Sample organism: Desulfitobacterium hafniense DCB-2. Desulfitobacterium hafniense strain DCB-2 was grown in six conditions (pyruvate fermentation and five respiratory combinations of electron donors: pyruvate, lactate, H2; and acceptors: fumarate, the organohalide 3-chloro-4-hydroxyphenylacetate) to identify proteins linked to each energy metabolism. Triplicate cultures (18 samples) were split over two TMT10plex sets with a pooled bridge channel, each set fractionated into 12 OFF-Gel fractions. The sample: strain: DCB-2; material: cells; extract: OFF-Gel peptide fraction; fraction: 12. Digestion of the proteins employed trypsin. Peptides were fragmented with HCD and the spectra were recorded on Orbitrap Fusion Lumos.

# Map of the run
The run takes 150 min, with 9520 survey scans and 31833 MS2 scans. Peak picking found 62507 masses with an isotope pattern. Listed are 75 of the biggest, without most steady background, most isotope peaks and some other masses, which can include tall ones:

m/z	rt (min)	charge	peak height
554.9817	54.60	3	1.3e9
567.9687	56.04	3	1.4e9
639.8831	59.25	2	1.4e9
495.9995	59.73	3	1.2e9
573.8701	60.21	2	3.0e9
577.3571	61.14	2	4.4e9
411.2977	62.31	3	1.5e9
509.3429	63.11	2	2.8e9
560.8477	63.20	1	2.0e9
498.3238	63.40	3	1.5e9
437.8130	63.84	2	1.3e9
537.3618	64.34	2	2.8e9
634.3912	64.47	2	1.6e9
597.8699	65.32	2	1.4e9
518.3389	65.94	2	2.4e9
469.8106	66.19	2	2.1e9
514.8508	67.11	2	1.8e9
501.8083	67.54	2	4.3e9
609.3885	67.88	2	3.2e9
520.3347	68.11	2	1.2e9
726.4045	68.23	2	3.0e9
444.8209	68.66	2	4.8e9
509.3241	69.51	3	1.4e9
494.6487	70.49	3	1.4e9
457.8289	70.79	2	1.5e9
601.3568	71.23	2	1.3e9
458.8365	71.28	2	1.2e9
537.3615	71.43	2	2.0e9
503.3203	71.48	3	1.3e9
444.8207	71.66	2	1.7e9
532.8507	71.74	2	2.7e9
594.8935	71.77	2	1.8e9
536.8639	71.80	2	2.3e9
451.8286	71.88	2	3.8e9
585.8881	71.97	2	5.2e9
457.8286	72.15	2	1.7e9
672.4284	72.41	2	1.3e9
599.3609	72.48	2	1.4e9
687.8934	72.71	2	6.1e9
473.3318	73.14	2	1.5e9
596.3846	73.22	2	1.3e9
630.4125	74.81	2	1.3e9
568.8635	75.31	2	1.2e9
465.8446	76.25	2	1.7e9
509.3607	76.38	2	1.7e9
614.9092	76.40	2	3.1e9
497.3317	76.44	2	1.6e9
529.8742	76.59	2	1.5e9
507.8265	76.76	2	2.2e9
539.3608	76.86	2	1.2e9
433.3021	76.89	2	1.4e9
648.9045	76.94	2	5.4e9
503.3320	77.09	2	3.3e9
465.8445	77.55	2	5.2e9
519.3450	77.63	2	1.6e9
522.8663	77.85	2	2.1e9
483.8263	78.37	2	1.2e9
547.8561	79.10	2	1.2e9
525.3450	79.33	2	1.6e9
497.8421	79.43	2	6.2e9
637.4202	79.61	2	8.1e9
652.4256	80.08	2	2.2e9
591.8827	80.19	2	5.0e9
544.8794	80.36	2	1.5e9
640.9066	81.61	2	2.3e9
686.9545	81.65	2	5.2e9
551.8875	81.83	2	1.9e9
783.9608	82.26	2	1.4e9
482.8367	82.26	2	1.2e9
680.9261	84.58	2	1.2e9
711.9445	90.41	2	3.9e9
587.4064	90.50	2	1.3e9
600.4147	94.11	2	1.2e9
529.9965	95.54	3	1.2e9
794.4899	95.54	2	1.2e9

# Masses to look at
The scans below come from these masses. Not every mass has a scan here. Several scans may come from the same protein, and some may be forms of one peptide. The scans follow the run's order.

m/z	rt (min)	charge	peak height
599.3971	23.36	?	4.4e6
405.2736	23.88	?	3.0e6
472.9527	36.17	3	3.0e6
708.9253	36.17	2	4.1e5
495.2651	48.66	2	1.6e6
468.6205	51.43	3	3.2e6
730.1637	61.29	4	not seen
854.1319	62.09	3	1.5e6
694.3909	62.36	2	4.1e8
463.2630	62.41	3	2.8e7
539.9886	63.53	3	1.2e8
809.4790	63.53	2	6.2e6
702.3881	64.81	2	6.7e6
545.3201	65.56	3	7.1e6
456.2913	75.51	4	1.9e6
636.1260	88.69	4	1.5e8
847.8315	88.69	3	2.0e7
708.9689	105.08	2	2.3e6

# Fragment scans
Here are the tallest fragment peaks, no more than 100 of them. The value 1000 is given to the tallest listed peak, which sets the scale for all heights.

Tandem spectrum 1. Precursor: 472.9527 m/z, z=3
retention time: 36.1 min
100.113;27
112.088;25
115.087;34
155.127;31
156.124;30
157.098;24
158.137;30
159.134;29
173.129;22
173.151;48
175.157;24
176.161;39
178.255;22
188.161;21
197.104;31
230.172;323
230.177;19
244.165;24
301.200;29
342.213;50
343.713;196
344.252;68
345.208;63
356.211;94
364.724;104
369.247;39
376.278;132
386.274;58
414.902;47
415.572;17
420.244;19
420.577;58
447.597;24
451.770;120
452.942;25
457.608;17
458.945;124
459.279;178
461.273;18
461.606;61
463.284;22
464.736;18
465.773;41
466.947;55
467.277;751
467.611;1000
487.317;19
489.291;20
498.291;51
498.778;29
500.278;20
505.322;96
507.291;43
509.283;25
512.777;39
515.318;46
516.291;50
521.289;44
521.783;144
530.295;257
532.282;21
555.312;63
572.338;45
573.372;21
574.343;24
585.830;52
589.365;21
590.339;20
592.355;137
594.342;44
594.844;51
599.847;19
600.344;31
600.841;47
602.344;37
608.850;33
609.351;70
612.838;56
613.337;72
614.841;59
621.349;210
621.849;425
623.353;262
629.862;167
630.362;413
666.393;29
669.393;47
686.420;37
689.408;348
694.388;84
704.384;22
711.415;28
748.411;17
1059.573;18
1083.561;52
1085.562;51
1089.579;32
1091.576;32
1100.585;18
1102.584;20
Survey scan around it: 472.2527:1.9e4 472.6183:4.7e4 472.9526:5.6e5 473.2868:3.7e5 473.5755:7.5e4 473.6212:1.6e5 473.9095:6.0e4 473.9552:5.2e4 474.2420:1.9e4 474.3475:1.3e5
Shortlist:
- [TMT6plex]-REGRPSEK[TMT6plex] (0.99)
Source protein: Polyribonucleotide nucleotidyltransferase (pnp, B8FR00)
Annotation:
376.278,y1
505.322,y2
592.355,y3
689.408,y4
345.208,y4(2+)
451.770,y6(2+)
516.291,y7(2+)
386.274,b1
515.318,b2
572.338,b3
364.724,b4(2+)
521.289,b7(2+)
574.343,y3-H2O
507.291,y7-H2O(2+)
498.291,b2-NH3
555.312,b3-NH3
711.415,b4-NH3
356.211,b4-NH3(2+)
512.777,b7-NH3(2+)
466.947,parent-H2O(3+)
467.277,parent-NH3(3+)
112.088,R-NH3 immonium
230.172,tag ion
467.611,parent-NH3(3+) 13C

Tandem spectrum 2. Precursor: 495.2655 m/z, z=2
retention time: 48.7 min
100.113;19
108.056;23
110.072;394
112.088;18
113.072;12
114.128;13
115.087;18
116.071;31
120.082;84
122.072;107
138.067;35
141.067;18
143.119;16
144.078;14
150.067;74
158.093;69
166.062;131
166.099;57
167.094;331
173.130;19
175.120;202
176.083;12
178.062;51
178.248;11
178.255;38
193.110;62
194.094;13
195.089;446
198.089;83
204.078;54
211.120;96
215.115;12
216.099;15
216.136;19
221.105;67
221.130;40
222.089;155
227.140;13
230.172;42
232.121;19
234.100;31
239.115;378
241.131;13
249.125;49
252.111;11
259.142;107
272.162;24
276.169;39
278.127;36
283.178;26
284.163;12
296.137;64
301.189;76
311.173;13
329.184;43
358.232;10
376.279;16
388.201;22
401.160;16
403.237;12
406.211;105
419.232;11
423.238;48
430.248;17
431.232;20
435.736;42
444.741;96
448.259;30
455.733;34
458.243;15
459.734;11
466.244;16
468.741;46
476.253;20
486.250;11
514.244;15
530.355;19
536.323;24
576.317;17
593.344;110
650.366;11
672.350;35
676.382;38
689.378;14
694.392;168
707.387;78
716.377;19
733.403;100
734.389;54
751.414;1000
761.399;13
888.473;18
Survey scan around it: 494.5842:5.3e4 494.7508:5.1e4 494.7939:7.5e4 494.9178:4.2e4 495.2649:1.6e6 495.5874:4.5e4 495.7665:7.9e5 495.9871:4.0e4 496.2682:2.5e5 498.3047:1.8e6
Shortlist:
- THGTGLFTR (0.99)
Source protein: Polyribonucleotide nucleotidyltransferase (pnp, B8FR00)
Annotation:
175.120,y1
276.169,y2
423.238,y3
536.323,y4
593.344,y5
694.392,y6
751.414,y7
888.473,y8
444.741,y8(2+)
239.115,b2
296.137,b3
158.093,y1-NH3
259.142,y2-NH3
406.211,y3-NH3
576.317,y5-NH3
676.382,y6-H2O
733.403,y7-H2O
734.389,y7-NH3
435.736,y8-H2O(2+)
221.105,b2-H2O
278.127,b3-H2O
211.120,a2
167.094,int. HG-CO
195.089,int. HG
198.089,int. GTG-H2O
216.099,int. GTG
221.130,int. FT-CO
249.125,int. FT
272.162,int. TGL
329.184,int. GTGL
419.232,int. TGLF
110.072,H immonium
112.088,R-NH3 immonium
120.082,F immonium

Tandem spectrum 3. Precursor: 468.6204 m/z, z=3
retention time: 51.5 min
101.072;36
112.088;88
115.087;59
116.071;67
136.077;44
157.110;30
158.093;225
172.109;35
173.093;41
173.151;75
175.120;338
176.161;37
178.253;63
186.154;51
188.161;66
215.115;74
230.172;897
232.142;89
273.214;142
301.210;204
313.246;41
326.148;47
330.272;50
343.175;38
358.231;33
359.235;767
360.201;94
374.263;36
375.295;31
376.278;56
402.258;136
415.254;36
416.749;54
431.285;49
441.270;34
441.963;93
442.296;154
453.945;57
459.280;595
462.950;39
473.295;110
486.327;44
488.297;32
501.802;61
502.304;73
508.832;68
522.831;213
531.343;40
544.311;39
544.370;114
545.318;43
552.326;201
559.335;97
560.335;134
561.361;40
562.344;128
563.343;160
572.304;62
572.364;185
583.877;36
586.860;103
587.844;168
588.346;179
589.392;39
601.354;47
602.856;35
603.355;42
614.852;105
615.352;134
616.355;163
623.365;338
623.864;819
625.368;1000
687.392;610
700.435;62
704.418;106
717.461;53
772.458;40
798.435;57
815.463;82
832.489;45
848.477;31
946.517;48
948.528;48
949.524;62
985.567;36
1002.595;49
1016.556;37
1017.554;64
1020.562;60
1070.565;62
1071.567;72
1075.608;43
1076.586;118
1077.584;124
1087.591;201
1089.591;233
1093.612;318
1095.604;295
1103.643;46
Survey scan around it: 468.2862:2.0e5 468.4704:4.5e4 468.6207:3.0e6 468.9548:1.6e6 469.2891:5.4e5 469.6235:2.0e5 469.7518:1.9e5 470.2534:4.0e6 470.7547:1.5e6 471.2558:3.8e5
Shortlist:
- [TMT6plex]-ATGIDK[TMT6plex]QGR (0.99)
Source protein: Polyribonucleotide nucleotidyltransferase (pnp, B8FR00)
Annotation:
175.120,y1
232.142,y2
360.201,y3
717.461,y4
359.235,y4(2+)
832.489,y5
416.749,y5(2+)
473.295,y6(2+)
1002.595,y7
501.802,y7(2+)
1103.643,y8
552.326,y8(2+)
301.210,b1
402.258,b2
459.280,b3
572.364,b4
687.392,b5
522.831,b6(2+)
586.860,b7(2+)
157.110,y1-H2O
158.093,y1-NH3
215.115,y2-NH3
343.175,y3-NH3
700.435,y4-NH3
815.463,y5-NH3
985.567,y7-NH3
441.270,b3-H2O
273.214,a1
374.263,a2
431.285,a3
544.370,a4
601.354,int. DK[TMT6plex]Q
101.072,Q immonium
112.088,R-NH3 immonium
230.172,tag ion
502.304,y7(2+) 13C

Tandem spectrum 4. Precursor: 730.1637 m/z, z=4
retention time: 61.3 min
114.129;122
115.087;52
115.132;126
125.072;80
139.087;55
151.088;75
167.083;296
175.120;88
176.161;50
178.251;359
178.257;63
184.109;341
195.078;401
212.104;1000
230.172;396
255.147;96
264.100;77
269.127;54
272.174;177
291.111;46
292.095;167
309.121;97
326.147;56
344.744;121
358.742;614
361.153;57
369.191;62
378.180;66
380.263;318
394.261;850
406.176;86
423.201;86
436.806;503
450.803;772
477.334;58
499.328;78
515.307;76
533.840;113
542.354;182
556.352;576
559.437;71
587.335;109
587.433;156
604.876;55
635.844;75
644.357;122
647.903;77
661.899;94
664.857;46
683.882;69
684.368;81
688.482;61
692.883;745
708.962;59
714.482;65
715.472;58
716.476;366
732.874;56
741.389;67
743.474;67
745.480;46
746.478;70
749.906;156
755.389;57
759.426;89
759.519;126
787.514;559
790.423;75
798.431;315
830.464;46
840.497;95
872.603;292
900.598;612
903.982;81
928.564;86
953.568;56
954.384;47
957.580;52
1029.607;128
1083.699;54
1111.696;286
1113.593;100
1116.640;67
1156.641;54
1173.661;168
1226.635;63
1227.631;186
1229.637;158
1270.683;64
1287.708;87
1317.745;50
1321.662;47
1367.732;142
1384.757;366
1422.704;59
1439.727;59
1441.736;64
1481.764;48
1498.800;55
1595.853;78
Shortlist:
- [TMT6plex]-K[TMT6plex]EALPNPNPNPNGSTANK[TMT6plex]NPR (0.99)
Source protein: Polyribonucleotide nucleotidyltransferase (pnp, B8FR00)
Annotation:
175.120,y1
272.174,y2
743.474,y4
928.564,y6
1029.607,y7
515.307,y7(2+)
1116.640,y8
1173.661,y9
587.335,y9(2+)
1287.708,y10
644.357,y10(2+)
1384.757,y11
692.883,y11(2+)
1498.800,y12
749.906,y12(2+)
1595.853,y13
798.431,y13(2+)
903.982,y15(2+)
587.433,b1
716.476,b2
358.742,b2(2+)
787.514,b3
394.261,b3(2+)
900.598,b4
450.803,b4(2+)
499.328,b5(2+)
1111.696,b6
556.352,b6(2+)
604.876,b7(2+)
661.899,b8(2+)
255.147,y2-NH3
369.191,y3-NH3
840.497,y5-NH3
1156.641,y9-NH3
1270.683,y10-NH3
635.844,y10-NH3(2+)
1367.732,y11-NH3
683.882,y11-H2O(2+)
684.368,y11-NH3(2+)
1481.764,y12-NH3
741.389,y12-NH3(2+)
559.437,a1
688.482,a2
759.519,a3
872.603,a4
1083.699,a6
184.109,int. PN-CO
212.104,int. PN
269.127,int. PNG
326.147,int. NPN
423.201,int. PNPN
230.172,tag ion

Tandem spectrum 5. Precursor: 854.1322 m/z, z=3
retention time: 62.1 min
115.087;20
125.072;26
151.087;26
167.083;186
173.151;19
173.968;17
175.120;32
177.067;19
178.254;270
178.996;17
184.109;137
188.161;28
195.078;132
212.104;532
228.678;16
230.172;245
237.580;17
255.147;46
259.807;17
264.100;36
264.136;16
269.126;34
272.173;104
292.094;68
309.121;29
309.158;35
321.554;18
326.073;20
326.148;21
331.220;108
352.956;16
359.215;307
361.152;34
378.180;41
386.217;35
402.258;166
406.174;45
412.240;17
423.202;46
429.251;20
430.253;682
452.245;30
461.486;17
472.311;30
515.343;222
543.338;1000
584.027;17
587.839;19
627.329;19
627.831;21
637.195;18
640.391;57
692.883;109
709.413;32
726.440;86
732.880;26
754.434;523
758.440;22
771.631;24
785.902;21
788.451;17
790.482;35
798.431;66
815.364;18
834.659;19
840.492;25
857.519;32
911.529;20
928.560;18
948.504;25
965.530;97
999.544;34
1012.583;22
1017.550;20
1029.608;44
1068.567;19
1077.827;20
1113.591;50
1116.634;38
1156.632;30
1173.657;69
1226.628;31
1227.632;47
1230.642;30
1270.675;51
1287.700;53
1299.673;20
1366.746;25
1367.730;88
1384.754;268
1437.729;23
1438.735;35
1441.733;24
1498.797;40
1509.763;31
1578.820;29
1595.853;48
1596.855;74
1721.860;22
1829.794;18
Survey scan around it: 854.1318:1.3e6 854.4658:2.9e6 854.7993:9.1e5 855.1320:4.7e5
Against scan 4, this peptide measures about 357.25 Da lighter. Recurring here: scan 4's y8, y9, y10, y11, y11(2+), y12, y13 and y13(2+). Shifted by that mass: scan 4's b2 to 359.215 (b1 here), b3 to 430.253 (b2 here), b4 to 543.338 (b3 here), b6 to 754.434 (b5 here), y4 to 386.217 (y3 here).
Shortlist:
- [TMT6plex]-EALPNPNPNPNGSTANK[TMT6plex]NPR (0.99)
Source protein: Polyribonucleotide nucleotidyltransferase (pnp, B8FR00)
Annotation:
175.120,y1
272.173,y2
386.217,y3
857.519,y5
928.560,y6
1029.608,y7
1116.634,y8
1173.657,y9
1287.700,y10
1384.754,y11
692.883,y11(2+)
1498.797,y12
1595.853,y13
798.431,y13(2+)
359.215,b1
430.253,b2
543.338,b3
640.391,b4
754.434,b5
965.530,b7
255.147,y2-NH3
840.492,y5-NH3
911.529,y6-NH3
1012.583,y7-NH3
1156.632,y9-NH3
1270.675,y10-NH3
1366.746,y11-H2O
1367.730,y11-NH3
1578.820,y13-NH3
412.240,b2-H2O
948.504,b7-NH3
331.220,a1
402.258,a2
515.343,a3
726.440,a5
184.109,int. PN-CO
212.104,int. PN
269.126,int. PNG
309.158,int. PNP
326.148,int. NPN
423.202,int. PNPN
472.311,int. NK[TMT6plex]
230.172,tag ion
1596.855,y13 13C

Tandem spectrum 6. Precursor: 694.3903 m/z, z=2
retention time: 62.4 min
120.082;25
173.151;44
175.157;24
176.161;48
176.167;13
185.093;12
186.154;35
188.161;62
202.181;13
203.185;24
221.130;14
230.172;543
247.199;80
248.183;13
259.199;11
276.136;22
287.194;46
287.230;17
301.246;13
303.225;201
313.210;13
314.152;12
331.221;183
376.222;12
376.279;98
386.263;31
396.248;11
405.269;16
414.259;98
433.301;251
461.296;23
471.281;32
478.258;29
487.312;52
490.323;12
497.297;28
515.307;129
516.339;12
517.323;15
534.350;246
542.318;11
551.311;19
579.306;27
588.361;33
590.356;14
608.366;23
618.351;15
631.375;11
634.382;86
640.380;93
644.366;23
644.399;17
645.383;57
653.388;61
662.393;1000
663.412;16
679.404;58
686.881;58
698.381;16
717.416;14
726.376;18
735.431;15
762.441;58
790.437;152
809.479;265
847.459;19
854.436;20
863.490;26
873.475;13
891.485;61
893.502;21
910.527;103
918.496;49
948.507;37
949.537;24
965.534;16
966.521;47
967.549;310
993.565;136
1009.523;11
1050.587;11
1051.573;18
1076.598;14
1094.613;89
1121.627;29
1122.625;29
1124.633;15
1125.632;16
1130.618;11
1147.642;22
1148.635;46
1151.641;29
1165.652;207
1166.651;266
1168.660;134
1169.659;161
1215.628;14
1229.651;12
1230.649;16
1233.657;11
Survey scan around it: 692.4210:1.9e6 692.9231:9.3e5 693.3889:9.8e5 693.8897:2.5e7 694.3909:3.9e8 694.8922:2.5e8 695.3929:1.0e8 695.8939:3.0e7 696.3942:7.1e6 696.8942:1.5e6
Shortlist:
- [TMT6plex]-TM[Oxidation]TFQTGK[TMT6plex] (0.99)
Source protein: Polyribonucleotide nucleotidyltransferase (pnp, B8FR00)
Annotation:
376.279,y1
433.301,y2
534.350,y3
809.479,y5
910.527,y6
331.221,b1
478.258,b2
579.306,b3
726.376,b4
854.436,b5
516.339,y3-H2O
517.323,y3-NH3
644.399,y4-H2O
645.383,y4-NH3
893.502,y6-NH3
993.565,y7-CH4SO
414.259,b2-CH4SO
515.307,b3-CH4SO
790.437,b5-CH4SO
891.485,b6-CH4SO
948.507,b7-CH4SO
303.225,a1
551.311,a3
698.381,a4
662.393,parent-CH4SO(2+)
120.082,F immonium
230.172,tag ion

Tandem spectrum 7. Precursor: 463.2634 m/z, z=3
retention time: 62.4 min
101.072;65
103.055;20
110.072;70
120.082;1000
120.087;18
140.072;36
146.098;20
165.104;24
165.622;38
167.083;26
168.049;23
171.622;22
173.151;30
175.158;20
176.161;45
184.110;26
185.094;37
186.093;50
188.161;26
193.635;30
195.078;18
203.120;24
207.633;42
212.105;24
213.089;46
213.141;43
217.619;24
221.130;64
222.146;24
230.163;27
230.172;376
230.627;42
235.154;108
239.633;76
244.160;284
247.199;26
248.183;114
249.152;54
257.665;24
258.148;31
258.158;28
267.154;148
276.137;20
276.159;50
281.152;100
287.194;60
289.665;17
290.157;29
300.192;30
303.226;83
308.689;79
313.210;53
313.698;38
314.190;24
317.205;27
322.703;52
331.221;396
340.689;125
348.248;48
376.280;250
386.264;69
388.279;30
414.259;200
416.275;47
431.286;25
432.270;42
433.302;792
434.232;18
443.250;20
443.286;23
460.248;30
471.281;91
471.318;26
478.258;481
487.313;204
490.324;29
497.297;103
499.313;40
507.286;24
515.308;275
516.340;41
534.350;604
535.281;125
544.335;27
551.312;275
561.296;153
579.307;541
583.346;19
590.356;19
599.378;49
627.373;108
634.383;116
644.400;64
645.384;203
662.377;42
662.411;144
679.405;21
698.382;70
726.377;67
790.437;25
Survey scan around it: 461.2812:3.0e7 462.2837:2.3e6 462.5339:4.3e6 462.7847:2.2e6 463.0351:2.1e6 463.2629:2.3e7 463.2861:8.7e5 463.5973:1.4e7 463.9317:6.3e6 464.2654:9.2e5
The same neutral mass as scan 6, in a different charge state and at about the same time. Recurring here: scan 6's b1, b2, b3, b4, y1, y2 and y3.
Shortlist:
- [TMT6plex]-TM[Oxidation]TFQTGK[TMT6plex] (0.99)
Source protein: Polyribonucleotide nucleotidyltransferase (pnp, B8FR00)
Annotation:
376.280,y1
433.302,y2
534.350,y3
662.411,y4
331.221,b1
478.258,b2
579.307,b3
726.377,b4
416.275,y2-NH3
516.340,y3-H2O
644.400,y4-H2O
645.384,y4-NH3
322.703,y4-H2O(2+)
414.259,b2-CH4SO
460.248,b2-H2O
515.308,b3-CH4SO
561.296,b3-H2O
662.377,b4-CH4SO
790.437,b5-CH4SO
303.226,a1
551.312,a3
698.382,a4
276.137,int. FQ
101.072,Q immonium
120.082,F immonium
230.172,tag ion

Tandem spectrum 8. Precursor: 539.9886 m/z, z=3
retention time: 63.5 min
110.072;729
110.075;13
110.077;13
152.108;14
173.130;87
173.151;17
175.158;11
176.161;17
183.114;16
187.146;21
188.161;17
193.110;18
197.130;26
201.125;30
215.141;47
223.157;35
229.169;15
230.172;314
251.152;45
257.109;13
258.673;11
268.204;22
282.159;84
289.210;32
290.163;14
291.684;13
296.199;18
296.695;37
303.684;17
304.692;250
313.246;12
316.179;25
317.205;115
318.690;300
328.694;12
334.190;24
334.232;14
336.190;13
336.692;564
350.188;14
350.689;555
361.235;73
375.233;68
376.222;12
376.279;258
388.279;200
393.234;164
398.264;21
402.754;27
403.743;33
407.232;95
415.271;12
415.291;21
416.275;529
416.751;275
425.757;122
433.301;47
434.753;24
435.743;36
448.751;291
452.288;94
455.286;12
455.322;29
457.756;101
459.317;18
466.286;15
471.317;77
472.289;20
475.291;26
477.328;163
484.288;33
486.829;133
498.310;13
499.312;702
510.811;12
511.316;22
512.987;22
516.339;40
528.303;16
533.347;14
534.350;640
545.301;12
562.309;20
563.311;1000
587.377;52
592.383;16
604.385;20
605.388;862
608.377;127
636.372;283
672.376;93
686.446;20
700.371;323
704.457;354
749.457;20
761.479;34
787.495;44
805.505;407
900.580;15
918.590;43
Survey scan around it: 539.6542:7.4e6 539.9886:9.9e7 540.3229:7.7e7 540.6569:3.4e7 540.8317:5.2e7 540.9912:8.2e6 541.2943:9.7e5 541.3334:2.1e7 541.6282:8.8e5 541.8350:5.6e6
Shortlist:
- [TMT6plex]-SVM[Oxidation]HLTVAGTK[TMT6plex] (0.99)
Source protein: Polyribonucleotide nucleotidyltransferase (pnp, B8FR00)
Annotation:
376.279,y1
477.328,y2
534.350,y3
605.388,y4
704.457,y5
805.505,y6
918.590,y7
317.205,b1
416.275,b2
563.311,b3
700.371,b4
350.689,b4(2+)
407.232,b5(2+)
457.756,b6(2+)
459.317,y2-H2O
516.339,y3-H2O
258.673,y3-H2O(2+)
587.377,y4-H2O
686.446,y5-H2O
787.495,y6-H2O
900.580,y7-H2O
398.264,b2-H2O
499.312,b3-CH4SO
545.301,b3-H2O
636.372,b4-CH4SO
749.457,b5-CH4SO
448.751,b6-H2O(2+)
289.210,a1
388.279,a2
672.376,a4
173.130,int. TV-CO
183.114,int. TV-H2O
187.146,int. LT-CO
197.130,int. LT-H2O
201.125,int. TV
215.141,int. LT
223.157,int. HL-CO
251.152,int. HL
110.072,H immonium
230.172,tag ion

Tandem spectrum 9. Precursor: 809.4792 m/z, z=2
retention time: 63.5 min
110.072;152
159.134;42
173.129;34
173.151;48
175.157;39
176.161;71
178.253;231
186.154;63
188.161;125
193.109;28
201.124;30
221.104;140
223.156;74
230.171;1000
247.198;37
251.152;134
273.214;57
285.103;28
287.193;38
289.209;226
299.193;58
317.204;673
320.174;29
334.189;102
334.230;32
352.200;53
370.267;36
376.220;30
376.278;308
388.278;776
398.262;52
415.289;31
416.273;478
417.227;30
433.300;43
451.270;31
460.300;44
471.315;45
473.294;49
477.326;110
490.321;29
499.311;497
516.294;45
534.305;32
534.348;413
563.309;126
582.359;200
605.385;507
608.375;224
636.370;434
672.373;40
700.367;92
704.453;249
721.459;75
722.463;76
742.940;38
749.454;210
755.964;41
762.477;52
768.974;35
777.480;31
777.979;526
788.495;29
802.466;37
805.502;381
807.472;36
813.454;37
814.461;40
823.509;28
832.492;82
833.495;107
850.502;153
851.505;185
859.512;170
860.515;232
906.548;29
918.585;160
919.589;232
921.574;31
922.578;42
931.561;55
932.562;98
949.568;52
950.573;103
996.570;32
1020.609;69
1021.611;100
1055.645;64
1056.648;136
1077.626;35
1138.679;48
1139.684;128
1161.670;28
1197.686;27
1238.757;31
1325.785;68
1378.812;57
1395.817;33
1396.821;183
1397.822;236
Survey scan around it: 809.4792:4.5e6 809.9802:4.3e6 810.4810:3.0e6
Same neutral mass as scan 8, at another charge and at about the same time. Shared peaks include scan 8's b4, y1, y2, y3, y4, y5, y6 and y7.
Shortlist:
- [TMT6plex]-SVM[Oxidation]HLTVAGTK[TMT6plex] (0.99)
Source protein: Polyribonucleotide nucleotidyltransferase (pnp, B8FR00)
Annotation:
376.278,y1
477.326,y2
534.348,y3
605.385,y4
704.453,y5
805.502,y6
918.585,y7
1055.645,y8
317.204,b1
416.273,b2
563.309,b3
700.367,b4
813.454,b5
460.300,y2-NH3
1138.679,y9-CH4SO
398.262,b2-H2O
499.311,b3-CH4SO
636.370,b4-CH4SO
749.454,b5-CH4SO
850.502,b6-CH4SO
949.568,b7-CH4SO
1020.609,b8-CH4SO
1077.626,b9-CH4SO
289.209,a1
388.278,a2
672.373,a4
777.480,parent-CH4SO(2+)
334.189,int. HLT-H2O
352.200,int. HLT
451.270,int. HLTV
110.072,H immonium
230.171,tag ion

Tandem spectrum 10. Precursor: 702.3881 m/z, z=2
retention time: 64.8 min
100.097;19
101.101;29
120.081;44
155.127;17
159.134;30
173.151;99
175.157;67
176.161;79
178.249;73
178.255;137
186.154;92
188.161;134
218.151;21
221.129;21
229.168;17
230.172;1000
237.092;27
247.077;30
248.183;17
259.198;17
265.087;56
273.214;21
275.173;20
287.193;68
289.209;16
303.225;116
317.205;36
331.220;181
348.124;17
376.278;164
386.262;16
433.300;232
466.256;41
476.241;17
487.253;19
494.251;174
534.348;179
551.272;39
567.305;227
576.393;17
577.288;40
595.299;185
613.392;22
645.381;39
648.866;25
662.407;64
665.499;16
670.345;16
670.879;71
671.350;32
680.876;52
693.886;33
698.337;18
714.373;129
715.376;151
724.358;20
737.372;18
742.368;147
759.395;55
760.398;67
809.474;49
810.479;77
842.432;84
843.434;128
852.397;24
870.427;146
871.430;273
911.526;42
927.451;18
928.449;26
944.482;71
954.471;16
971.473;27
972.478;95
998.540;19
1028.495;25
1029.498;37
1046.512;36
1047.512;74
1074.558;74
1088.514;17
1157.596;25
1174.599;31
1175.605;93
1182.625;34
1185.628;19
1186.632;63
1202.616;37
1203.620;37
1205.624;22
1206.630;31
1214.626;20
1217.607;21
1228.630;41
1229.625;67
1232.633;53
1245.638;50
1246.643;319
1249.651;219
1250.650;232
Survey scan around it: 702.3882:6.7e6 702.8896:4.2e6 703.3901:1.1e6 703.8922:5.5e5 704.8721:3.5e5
Relative to scan 7, this peptide measures about 15.99 Da heavier. Shared peaks include that scan's b1, y1, y2, y3 and y4. Moved by the same mass: scan 7's b2 to 494.251, b3 to 595.299, b4 to 742.368.
Shortlist:
- [TMT6plex]-TM[Dioxidation]TFQTGK[TMT6plex] (0.90)
Source protein: Polyribonucleotide nucleotidyltransferase (pnp, B8FR00)
Annotation:
376.278,y1
433.300,y2
534.348,y3
662.407,y4
809.474,y5
331.220,b1
494.251,b2
595.299,b3
742.368,b4
870.427,b5
971.473,b6
1028.495,b7
645.381,y4-NH3
476.241,b2-H2O
577.288,b3-H2O
724.358,b4-H2O
303.225,a1
466.256,a2
567.305,a3
714.373,a4
842.432,a5
120.081,F immonium
230.172,tag ion

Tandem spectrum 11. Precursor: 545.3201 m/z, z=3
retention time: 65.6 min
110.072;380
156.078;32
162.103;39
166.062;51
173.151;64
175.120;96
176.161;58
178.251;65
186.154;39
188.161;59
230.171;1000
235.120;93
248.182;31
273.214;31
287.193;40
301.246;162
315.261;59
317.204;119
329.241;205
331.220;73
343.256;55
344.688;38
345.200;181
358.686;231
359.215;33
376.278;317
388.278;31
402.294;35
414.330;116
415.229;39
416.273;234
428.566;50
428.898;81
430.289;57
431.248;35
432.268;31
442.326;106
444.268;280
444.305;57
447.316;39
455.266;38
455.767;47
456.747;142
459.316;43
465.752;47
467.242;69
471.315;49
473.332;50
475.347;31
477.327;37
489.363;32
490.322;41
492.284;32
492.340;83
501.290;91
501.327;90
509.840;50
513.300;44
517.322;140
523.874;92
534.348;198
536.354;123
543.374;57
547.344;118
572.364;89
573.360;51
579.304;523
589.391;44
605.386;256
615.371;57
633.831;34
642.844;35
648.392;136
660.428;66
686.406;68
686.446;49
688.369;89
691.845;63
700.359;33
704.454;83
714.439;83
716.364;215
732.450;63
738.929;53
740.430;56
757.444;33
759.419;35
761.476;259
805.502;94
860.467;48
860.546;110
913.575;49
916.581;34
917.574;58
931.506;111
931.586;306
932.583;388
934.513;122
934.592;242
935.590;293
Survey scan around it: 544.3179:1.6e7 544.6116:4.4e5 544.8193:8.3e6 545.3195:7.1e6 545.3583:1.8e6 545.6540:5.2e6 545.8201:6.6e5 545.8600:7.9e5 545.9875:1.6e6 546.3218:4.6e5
Compared with scan 8, the neutral mass is about 15.99 Da heavier. Recurring here: scan 8's b1, b2, y1, y2, y3, y4, y5 and y6. Moved by the same mass, divided by the ion's charge: scan 8's b3 to 579.304, b4 to 716.364, b4(2+) to 358.686, b5(2+) to 415.229, b6(2+) to 465.752.
Shortlist:
- [TMT6plex]-SVM[Dioxidation]HLTVAGTK[TMT6plex] (0.90)
Source protein: Polyribonucleotide nucleotidyltransferase (pnp, B8FR00)
Annotation:
376.278,y1
477.327,y2
534.348,y3
605.386,y4
704.454,y5
805.502,y6
317.204,b1
416.273,b2
579.304,b3
716.364,b4
358.686,b4(2+)
415.229,b5(2+)
465.752,b6(2+)
459.316,y2-H2O
517.322,y3-NH3
686.446,y5-H2O
456.747,b6-H2O(2+)
388.278,a2
688.369,a4
110.072,H immonium
230.171,tag ion

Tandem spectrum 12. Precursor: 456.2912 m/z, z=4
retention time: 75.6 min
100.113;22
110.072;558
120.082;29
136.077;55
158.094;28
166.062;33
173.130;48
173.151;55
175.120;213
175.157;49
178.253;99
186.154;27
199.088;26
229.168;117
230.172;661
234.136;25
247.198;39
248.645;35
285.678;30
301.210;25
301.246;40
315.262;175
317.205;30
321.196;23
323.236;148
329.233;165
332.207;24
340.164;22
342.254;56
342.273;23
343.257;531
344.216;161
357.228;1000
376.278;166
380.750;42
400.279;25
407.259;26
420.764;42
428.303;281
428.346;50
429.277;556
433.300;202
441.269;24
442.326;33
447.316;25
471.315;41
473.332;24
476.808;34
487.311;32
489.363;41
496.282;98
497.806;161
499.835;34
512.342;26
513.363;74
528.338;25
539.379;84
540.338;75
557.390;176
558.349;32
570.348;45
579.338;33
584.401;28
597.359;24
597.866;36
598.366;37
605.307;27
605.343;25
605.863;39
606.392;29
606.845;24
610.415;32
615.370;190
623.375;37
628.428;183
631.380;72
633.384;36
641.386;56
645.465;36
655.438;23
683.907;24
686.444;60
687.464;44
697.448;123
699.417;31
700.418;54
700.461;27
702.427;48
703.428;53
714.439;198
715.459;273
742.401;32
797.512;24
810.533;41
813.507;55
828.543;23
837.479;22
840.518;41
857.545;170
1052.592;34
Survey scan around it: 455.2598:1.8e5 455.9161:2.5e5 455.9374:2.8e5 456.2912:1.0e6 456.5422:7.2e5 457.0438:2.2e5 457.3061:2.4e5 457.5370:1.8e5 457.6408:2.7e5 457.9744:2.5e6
Shortlist:
- [TMT6plex]-IITASIHPDK[TMT6plex]IR (0.99)
Source protein: Polyribonucleotide nucleotidyltransferase (pnp, B8FR00)
Annotation:
175.120,y1
645.465,y3
323.236,y3(2+)
380.750,y4(2+)
857.545,y5
429.277,y5(2+)
497.806,y6(2+)
332.207,y6(3+)
597.866,y8(2+)
633.384,y9(2+)
683.907,y10(2+)
343.257,b1
557.390,b3
628.428,b4
715.459,b5
828.543,b6
158.094,y1-NH3
840.518,y5-NH3
420.764,y5-NH3(2+)
539.379,b3-H2O
610.415,b4-H2O
697.448,b5-H2O
810.533,b6-H2O
315.262,a1
428.346,a2
687.464,a5
570.348,int. PDK[TMT6plex]
110.072,H immonium
230.172,tag ion
598.366,y8(2+) 13C

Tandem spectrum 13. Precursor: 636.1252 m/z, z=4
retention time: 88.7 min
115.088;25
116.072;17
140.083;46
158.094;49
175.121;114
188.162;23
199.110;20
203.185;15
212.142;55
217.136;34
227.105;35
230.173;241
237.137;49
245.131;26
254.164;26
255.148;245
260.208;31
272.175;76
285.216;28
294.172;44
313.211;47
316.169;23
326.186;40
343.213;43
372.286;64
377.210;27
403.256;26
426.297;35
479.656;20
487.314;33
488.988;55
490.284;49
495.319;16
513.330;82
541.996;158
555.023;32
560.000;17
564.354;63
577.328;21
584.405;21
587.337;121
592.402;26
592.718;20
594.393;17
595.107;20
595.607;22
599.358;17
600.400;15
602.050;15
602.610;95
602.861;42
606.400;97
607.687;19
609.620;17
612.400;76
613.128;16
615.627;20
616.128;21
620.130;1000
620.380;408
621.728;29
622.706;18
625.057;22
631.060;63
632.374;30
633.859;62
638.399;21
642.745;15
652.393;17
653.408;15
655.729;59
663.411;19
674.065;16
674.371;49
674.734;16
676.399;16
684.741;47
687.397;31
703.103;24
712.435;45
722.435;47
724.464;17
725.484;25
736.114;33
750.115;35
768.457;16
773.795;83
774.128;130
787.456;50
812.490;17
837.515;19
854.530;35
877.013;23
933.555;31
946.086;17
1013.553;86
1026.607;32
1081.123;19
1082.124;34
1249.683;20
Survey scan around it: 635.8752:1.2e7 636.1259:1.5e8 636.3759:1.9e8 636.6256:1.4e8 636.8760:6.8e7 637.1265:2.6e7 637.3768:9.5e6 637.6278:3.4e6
Shortlist:
- [TMT6plex]-M[Oxidation]LSVIEK[TMT6plex]PRPELSPFAPR (0.99)
Source protein: Polyribonucleotide nucleotidyltransferase (pnp, B8FR00)
Annotation:
175.121,y1
272.175,y2
343.213,y3
490.284,y4
587.337,y5
294.172,y5(2+)
674.371,y6
787.456,y7
1013.553,y9
633.859,y11(2+)
812.490,y12(2+)
541.996,y12(3+)
877.013,y13(2+)
933.555,y14(2+)
622.706,y14(3+)
655.729,y15(3+)
722.435,y17(3+)
377.210,b1
577.328,b3
676.399,b4
638.399,b7(2+)
652.393,b13(3+)
1026.607,b14(2+)
684.741,b14(3+)
158.094,y1-NH3
254.164,y2-H2O
255.148,y2-NH3
326.186,y3-NH3
1249.683,y11-NH3
426.297,b2-CH4SO
513.330,b3-CH4SO
612.400,b4-CH4SO
725.484,b5-CH4SO
854.530,b6-CH4SO
620.130,parent-CH4SO(4+)
316.169,int. PFA
600.400,int. IEK[TMT6plex]
230.173,tag ion
620.380,parent-CH4SO(4+) 13C

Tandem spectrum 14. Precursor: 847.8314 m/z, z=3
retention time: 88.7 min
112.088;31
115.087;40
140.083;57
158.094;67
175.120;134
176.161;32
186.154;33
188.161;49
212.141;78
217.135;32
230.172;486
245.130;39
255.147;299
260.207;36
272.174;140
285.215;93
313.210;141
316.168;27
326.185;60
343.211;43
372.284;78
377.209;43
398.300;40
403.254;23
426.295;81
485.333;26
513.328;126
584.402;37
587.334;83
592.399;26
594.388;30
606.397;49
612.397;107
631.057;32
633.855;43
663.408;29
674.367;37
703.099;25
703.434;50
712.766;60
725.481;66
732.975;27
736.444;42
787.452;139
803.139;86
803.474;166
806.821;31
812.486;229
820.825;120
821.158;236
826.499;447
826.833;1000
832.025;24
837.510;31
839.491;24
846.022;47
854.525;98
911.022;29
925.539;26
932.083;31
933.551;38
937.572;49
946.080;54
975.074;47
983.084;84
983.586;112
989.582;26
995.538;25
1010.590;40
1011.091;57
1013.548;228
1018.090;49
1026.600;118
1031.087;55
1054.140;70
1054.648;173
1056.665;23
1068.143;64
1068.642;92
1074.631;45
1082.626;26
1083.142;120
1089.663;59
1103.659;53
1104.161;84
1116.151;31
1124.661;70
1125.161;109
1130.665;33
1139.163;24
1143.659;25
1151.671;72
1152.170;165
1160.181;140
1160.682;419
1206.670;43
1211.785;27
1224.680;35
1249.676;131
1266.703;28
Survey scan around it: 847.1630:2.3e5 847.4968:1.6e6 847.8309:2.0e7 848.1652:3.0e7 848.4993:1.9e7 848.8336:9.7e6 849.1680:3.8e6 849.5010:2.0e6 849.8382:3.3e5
Same neutral mass as scan 13, at another charge and at about the same time. Recurring here: scan 13's y3, y5, y6, y7, y9, y11(2+), y12(2+) and y14(2+).
Shortlist:
- [TMT6plex]-M[Oxidation]LSVIEK[TMT6plex]PRPELSPFAPR (0.99)
Source protein: Polyribonucleotide nucleotidyltransferase (pnp, B8FR00)
Annotation:
175.120,y1
272.174,y2
343.211,y3
587.334,y5
674.367,y6
787.452,y7
1013.548,y9
1266.703,y11
633.855,y11(2+)
812.486,y12(2+)
933.551,y14(2+)
983.084,y15(2+)
1083.142,y17(2+)
377.209,b1
1026.600,b14(2+)
158.094,y1-NH3
255.147,y2-NH3
326.185,y3-NH3
995.538,y9-H2O
1249.676,y11-NH3
803.474,y12-H2O(2+)
1074.631,y17-NH3(2+)
426.295,b2-CH4SO
513.328,b3-CH4SO
612.397,b4-CH4SO
725.481,b5-CH4SO
854.525,b6-CH4SO
1211.785,b7-CH4SO
1018.090,b14-NH3(2+)
826.499,parent-CH4SO(3+)
316.168,int. PFA
112.088,R-NH3 immonium
230.172,tag ion
826.833,parent-CH4SO(3+) 13C
983.586,y15(2+) 13C

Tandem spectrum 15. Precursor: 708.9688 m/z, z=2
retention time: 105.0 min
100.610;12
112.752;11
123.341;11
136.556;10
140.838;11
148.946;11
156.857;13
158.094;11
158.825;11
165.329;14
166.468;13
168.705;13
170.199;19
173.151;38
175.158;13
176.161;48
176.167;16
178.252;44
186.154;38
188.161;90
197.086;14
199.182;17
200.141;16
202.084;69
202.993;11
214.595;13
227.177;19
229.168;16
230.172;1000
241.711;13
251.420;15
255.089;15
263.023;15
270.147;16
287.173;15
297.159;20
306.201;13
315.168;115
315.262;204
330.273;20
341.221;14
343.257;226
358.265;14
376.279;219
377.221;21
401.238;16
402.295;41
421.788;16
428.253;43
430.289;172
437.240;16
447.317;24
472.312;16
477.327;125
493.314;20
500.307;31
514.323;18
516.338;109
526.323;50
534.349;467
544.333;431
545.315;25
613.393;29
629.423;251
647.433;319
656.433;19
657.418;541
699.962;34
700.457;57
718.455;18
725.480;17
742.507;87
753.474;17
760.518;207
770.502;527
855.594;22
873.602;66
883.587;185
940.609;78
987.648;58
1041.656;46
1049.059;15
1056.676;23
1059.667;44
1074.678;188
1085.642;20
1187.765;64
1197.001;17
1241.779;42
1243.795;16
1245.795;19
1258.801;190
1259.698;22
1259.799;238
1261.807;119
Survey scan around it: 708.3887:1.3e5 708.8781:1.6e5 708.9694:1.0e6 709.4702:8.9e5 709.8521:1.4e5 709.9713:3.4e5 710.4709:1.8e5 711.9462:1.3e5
Shortlist:
- [TMT6plex]-LSNLLLGTK[TMT6plex] (0.99)
Source protein: NERD domain protein (Dhaf_2594, B8FVB2)
Annotation:
376.279,y1
477.327,y2
534.349,y3
647.433,y4
760.518,y5
873.602,y6
987.648,y7
1074.678,y8
343.257,b1
430.289,b2
544.333,b3
657.418,b4
770.502,b5
883.587,b6
940.609,b7
1041.656,b8
358.265,y1-H2O
629.423,y4-H2O
742.507,y5-H2O
855.594,y6-H2O
1056.676,y8-H2O
526.323,b3-H2O
753.474,b5-NH3
315.262,a1
402.295,a2
516.338,a3
699.962,parent-H2O(2+)
700.457,parent-NH3(2+)
199.182,int. LL-CO
202.084,int. SN
227.177,int. LL
297.159,int. SNL-H2O
315.168,int. SNL
341.221,int. NLL
428.253,int. SNLL
230.172,tag ion

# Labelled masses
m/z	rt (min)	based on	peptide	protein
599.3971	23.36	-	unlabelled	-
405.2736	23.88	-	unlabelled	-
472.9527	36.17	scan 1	[TMT6plex]-REGRPSEK[TMT6plex]	pnp
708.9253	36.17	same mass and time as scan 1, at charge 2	[TMT6plex]-REGRPSEK[TMT6plex]	pnp
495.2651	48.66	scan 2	THGTGLFTR	pnp
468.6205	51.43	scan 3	[TMT6plex]-ATGIDK[TMT6plex]QGR	pnp
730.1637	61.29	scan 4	[TMT6plex]-K[TMT6plex]EALPNPNPNPNGSTANK[TMT6plex]NPR	pnp
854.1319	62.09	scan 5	[TMT6plex]-EALPNPNPNPNGSTANK[TMT6plex]NPR	pnp
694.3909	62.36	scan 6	[TMT6plex]-TM[Oxidation]TFQTGK[TMT6plex]	pnp
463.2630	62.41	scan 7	[TMT6plex]-TM[Oxidation]TFQTGK[TMT6plex]	pnp
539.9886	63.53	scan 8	[TMT6plex]-SVM[Oxidation]HLTVAGTK[TMT6plex]	pnp
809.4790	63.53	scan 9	[TMT6plex]-SVM[Oxidation]HLTVAGTK[TMT6plex]	pnp
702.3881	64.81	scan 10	[TMT6plex]-TM[Dioxidation]TFQTGK[TMT6plex]	pnp
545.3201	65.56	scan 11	[TMT6plex]-SVM[Dioxidation]HLTVAGTK[TMT6plex]	pnp
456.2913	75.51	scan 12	[TMT6plex]-IITASIHPDK[TMT6plex]IR	pnp
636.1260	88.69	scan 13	[TMT6plex]-M[Oxidation]LSVIEK[TMT6plex]PRPELSPFAPR	pnp
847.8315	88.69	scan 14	[TMT6plex]-M[Oxidation]LSVIEK[TMT6plex]PRPELSPFAPR	pnp
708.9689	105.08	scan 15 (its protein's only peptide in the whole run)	[TMT6plex]-LSNLLLGTK[TMT6plex]	NERD domain protein (B8FVB2) (rests on one peptide)

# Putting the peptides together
- Scans 1, 2, 3, 4, 5, 6, 7, 8, 9, 10, 11, 12, 13 and 14: 9 peptides of Polyribonucleotide nucleotidyltransferase (pnp, B8FR00). These scans cover residues 16-23, 81-88, 174-184, 342-350, 542-571, 687-695 and 701-721 of its 723 residues.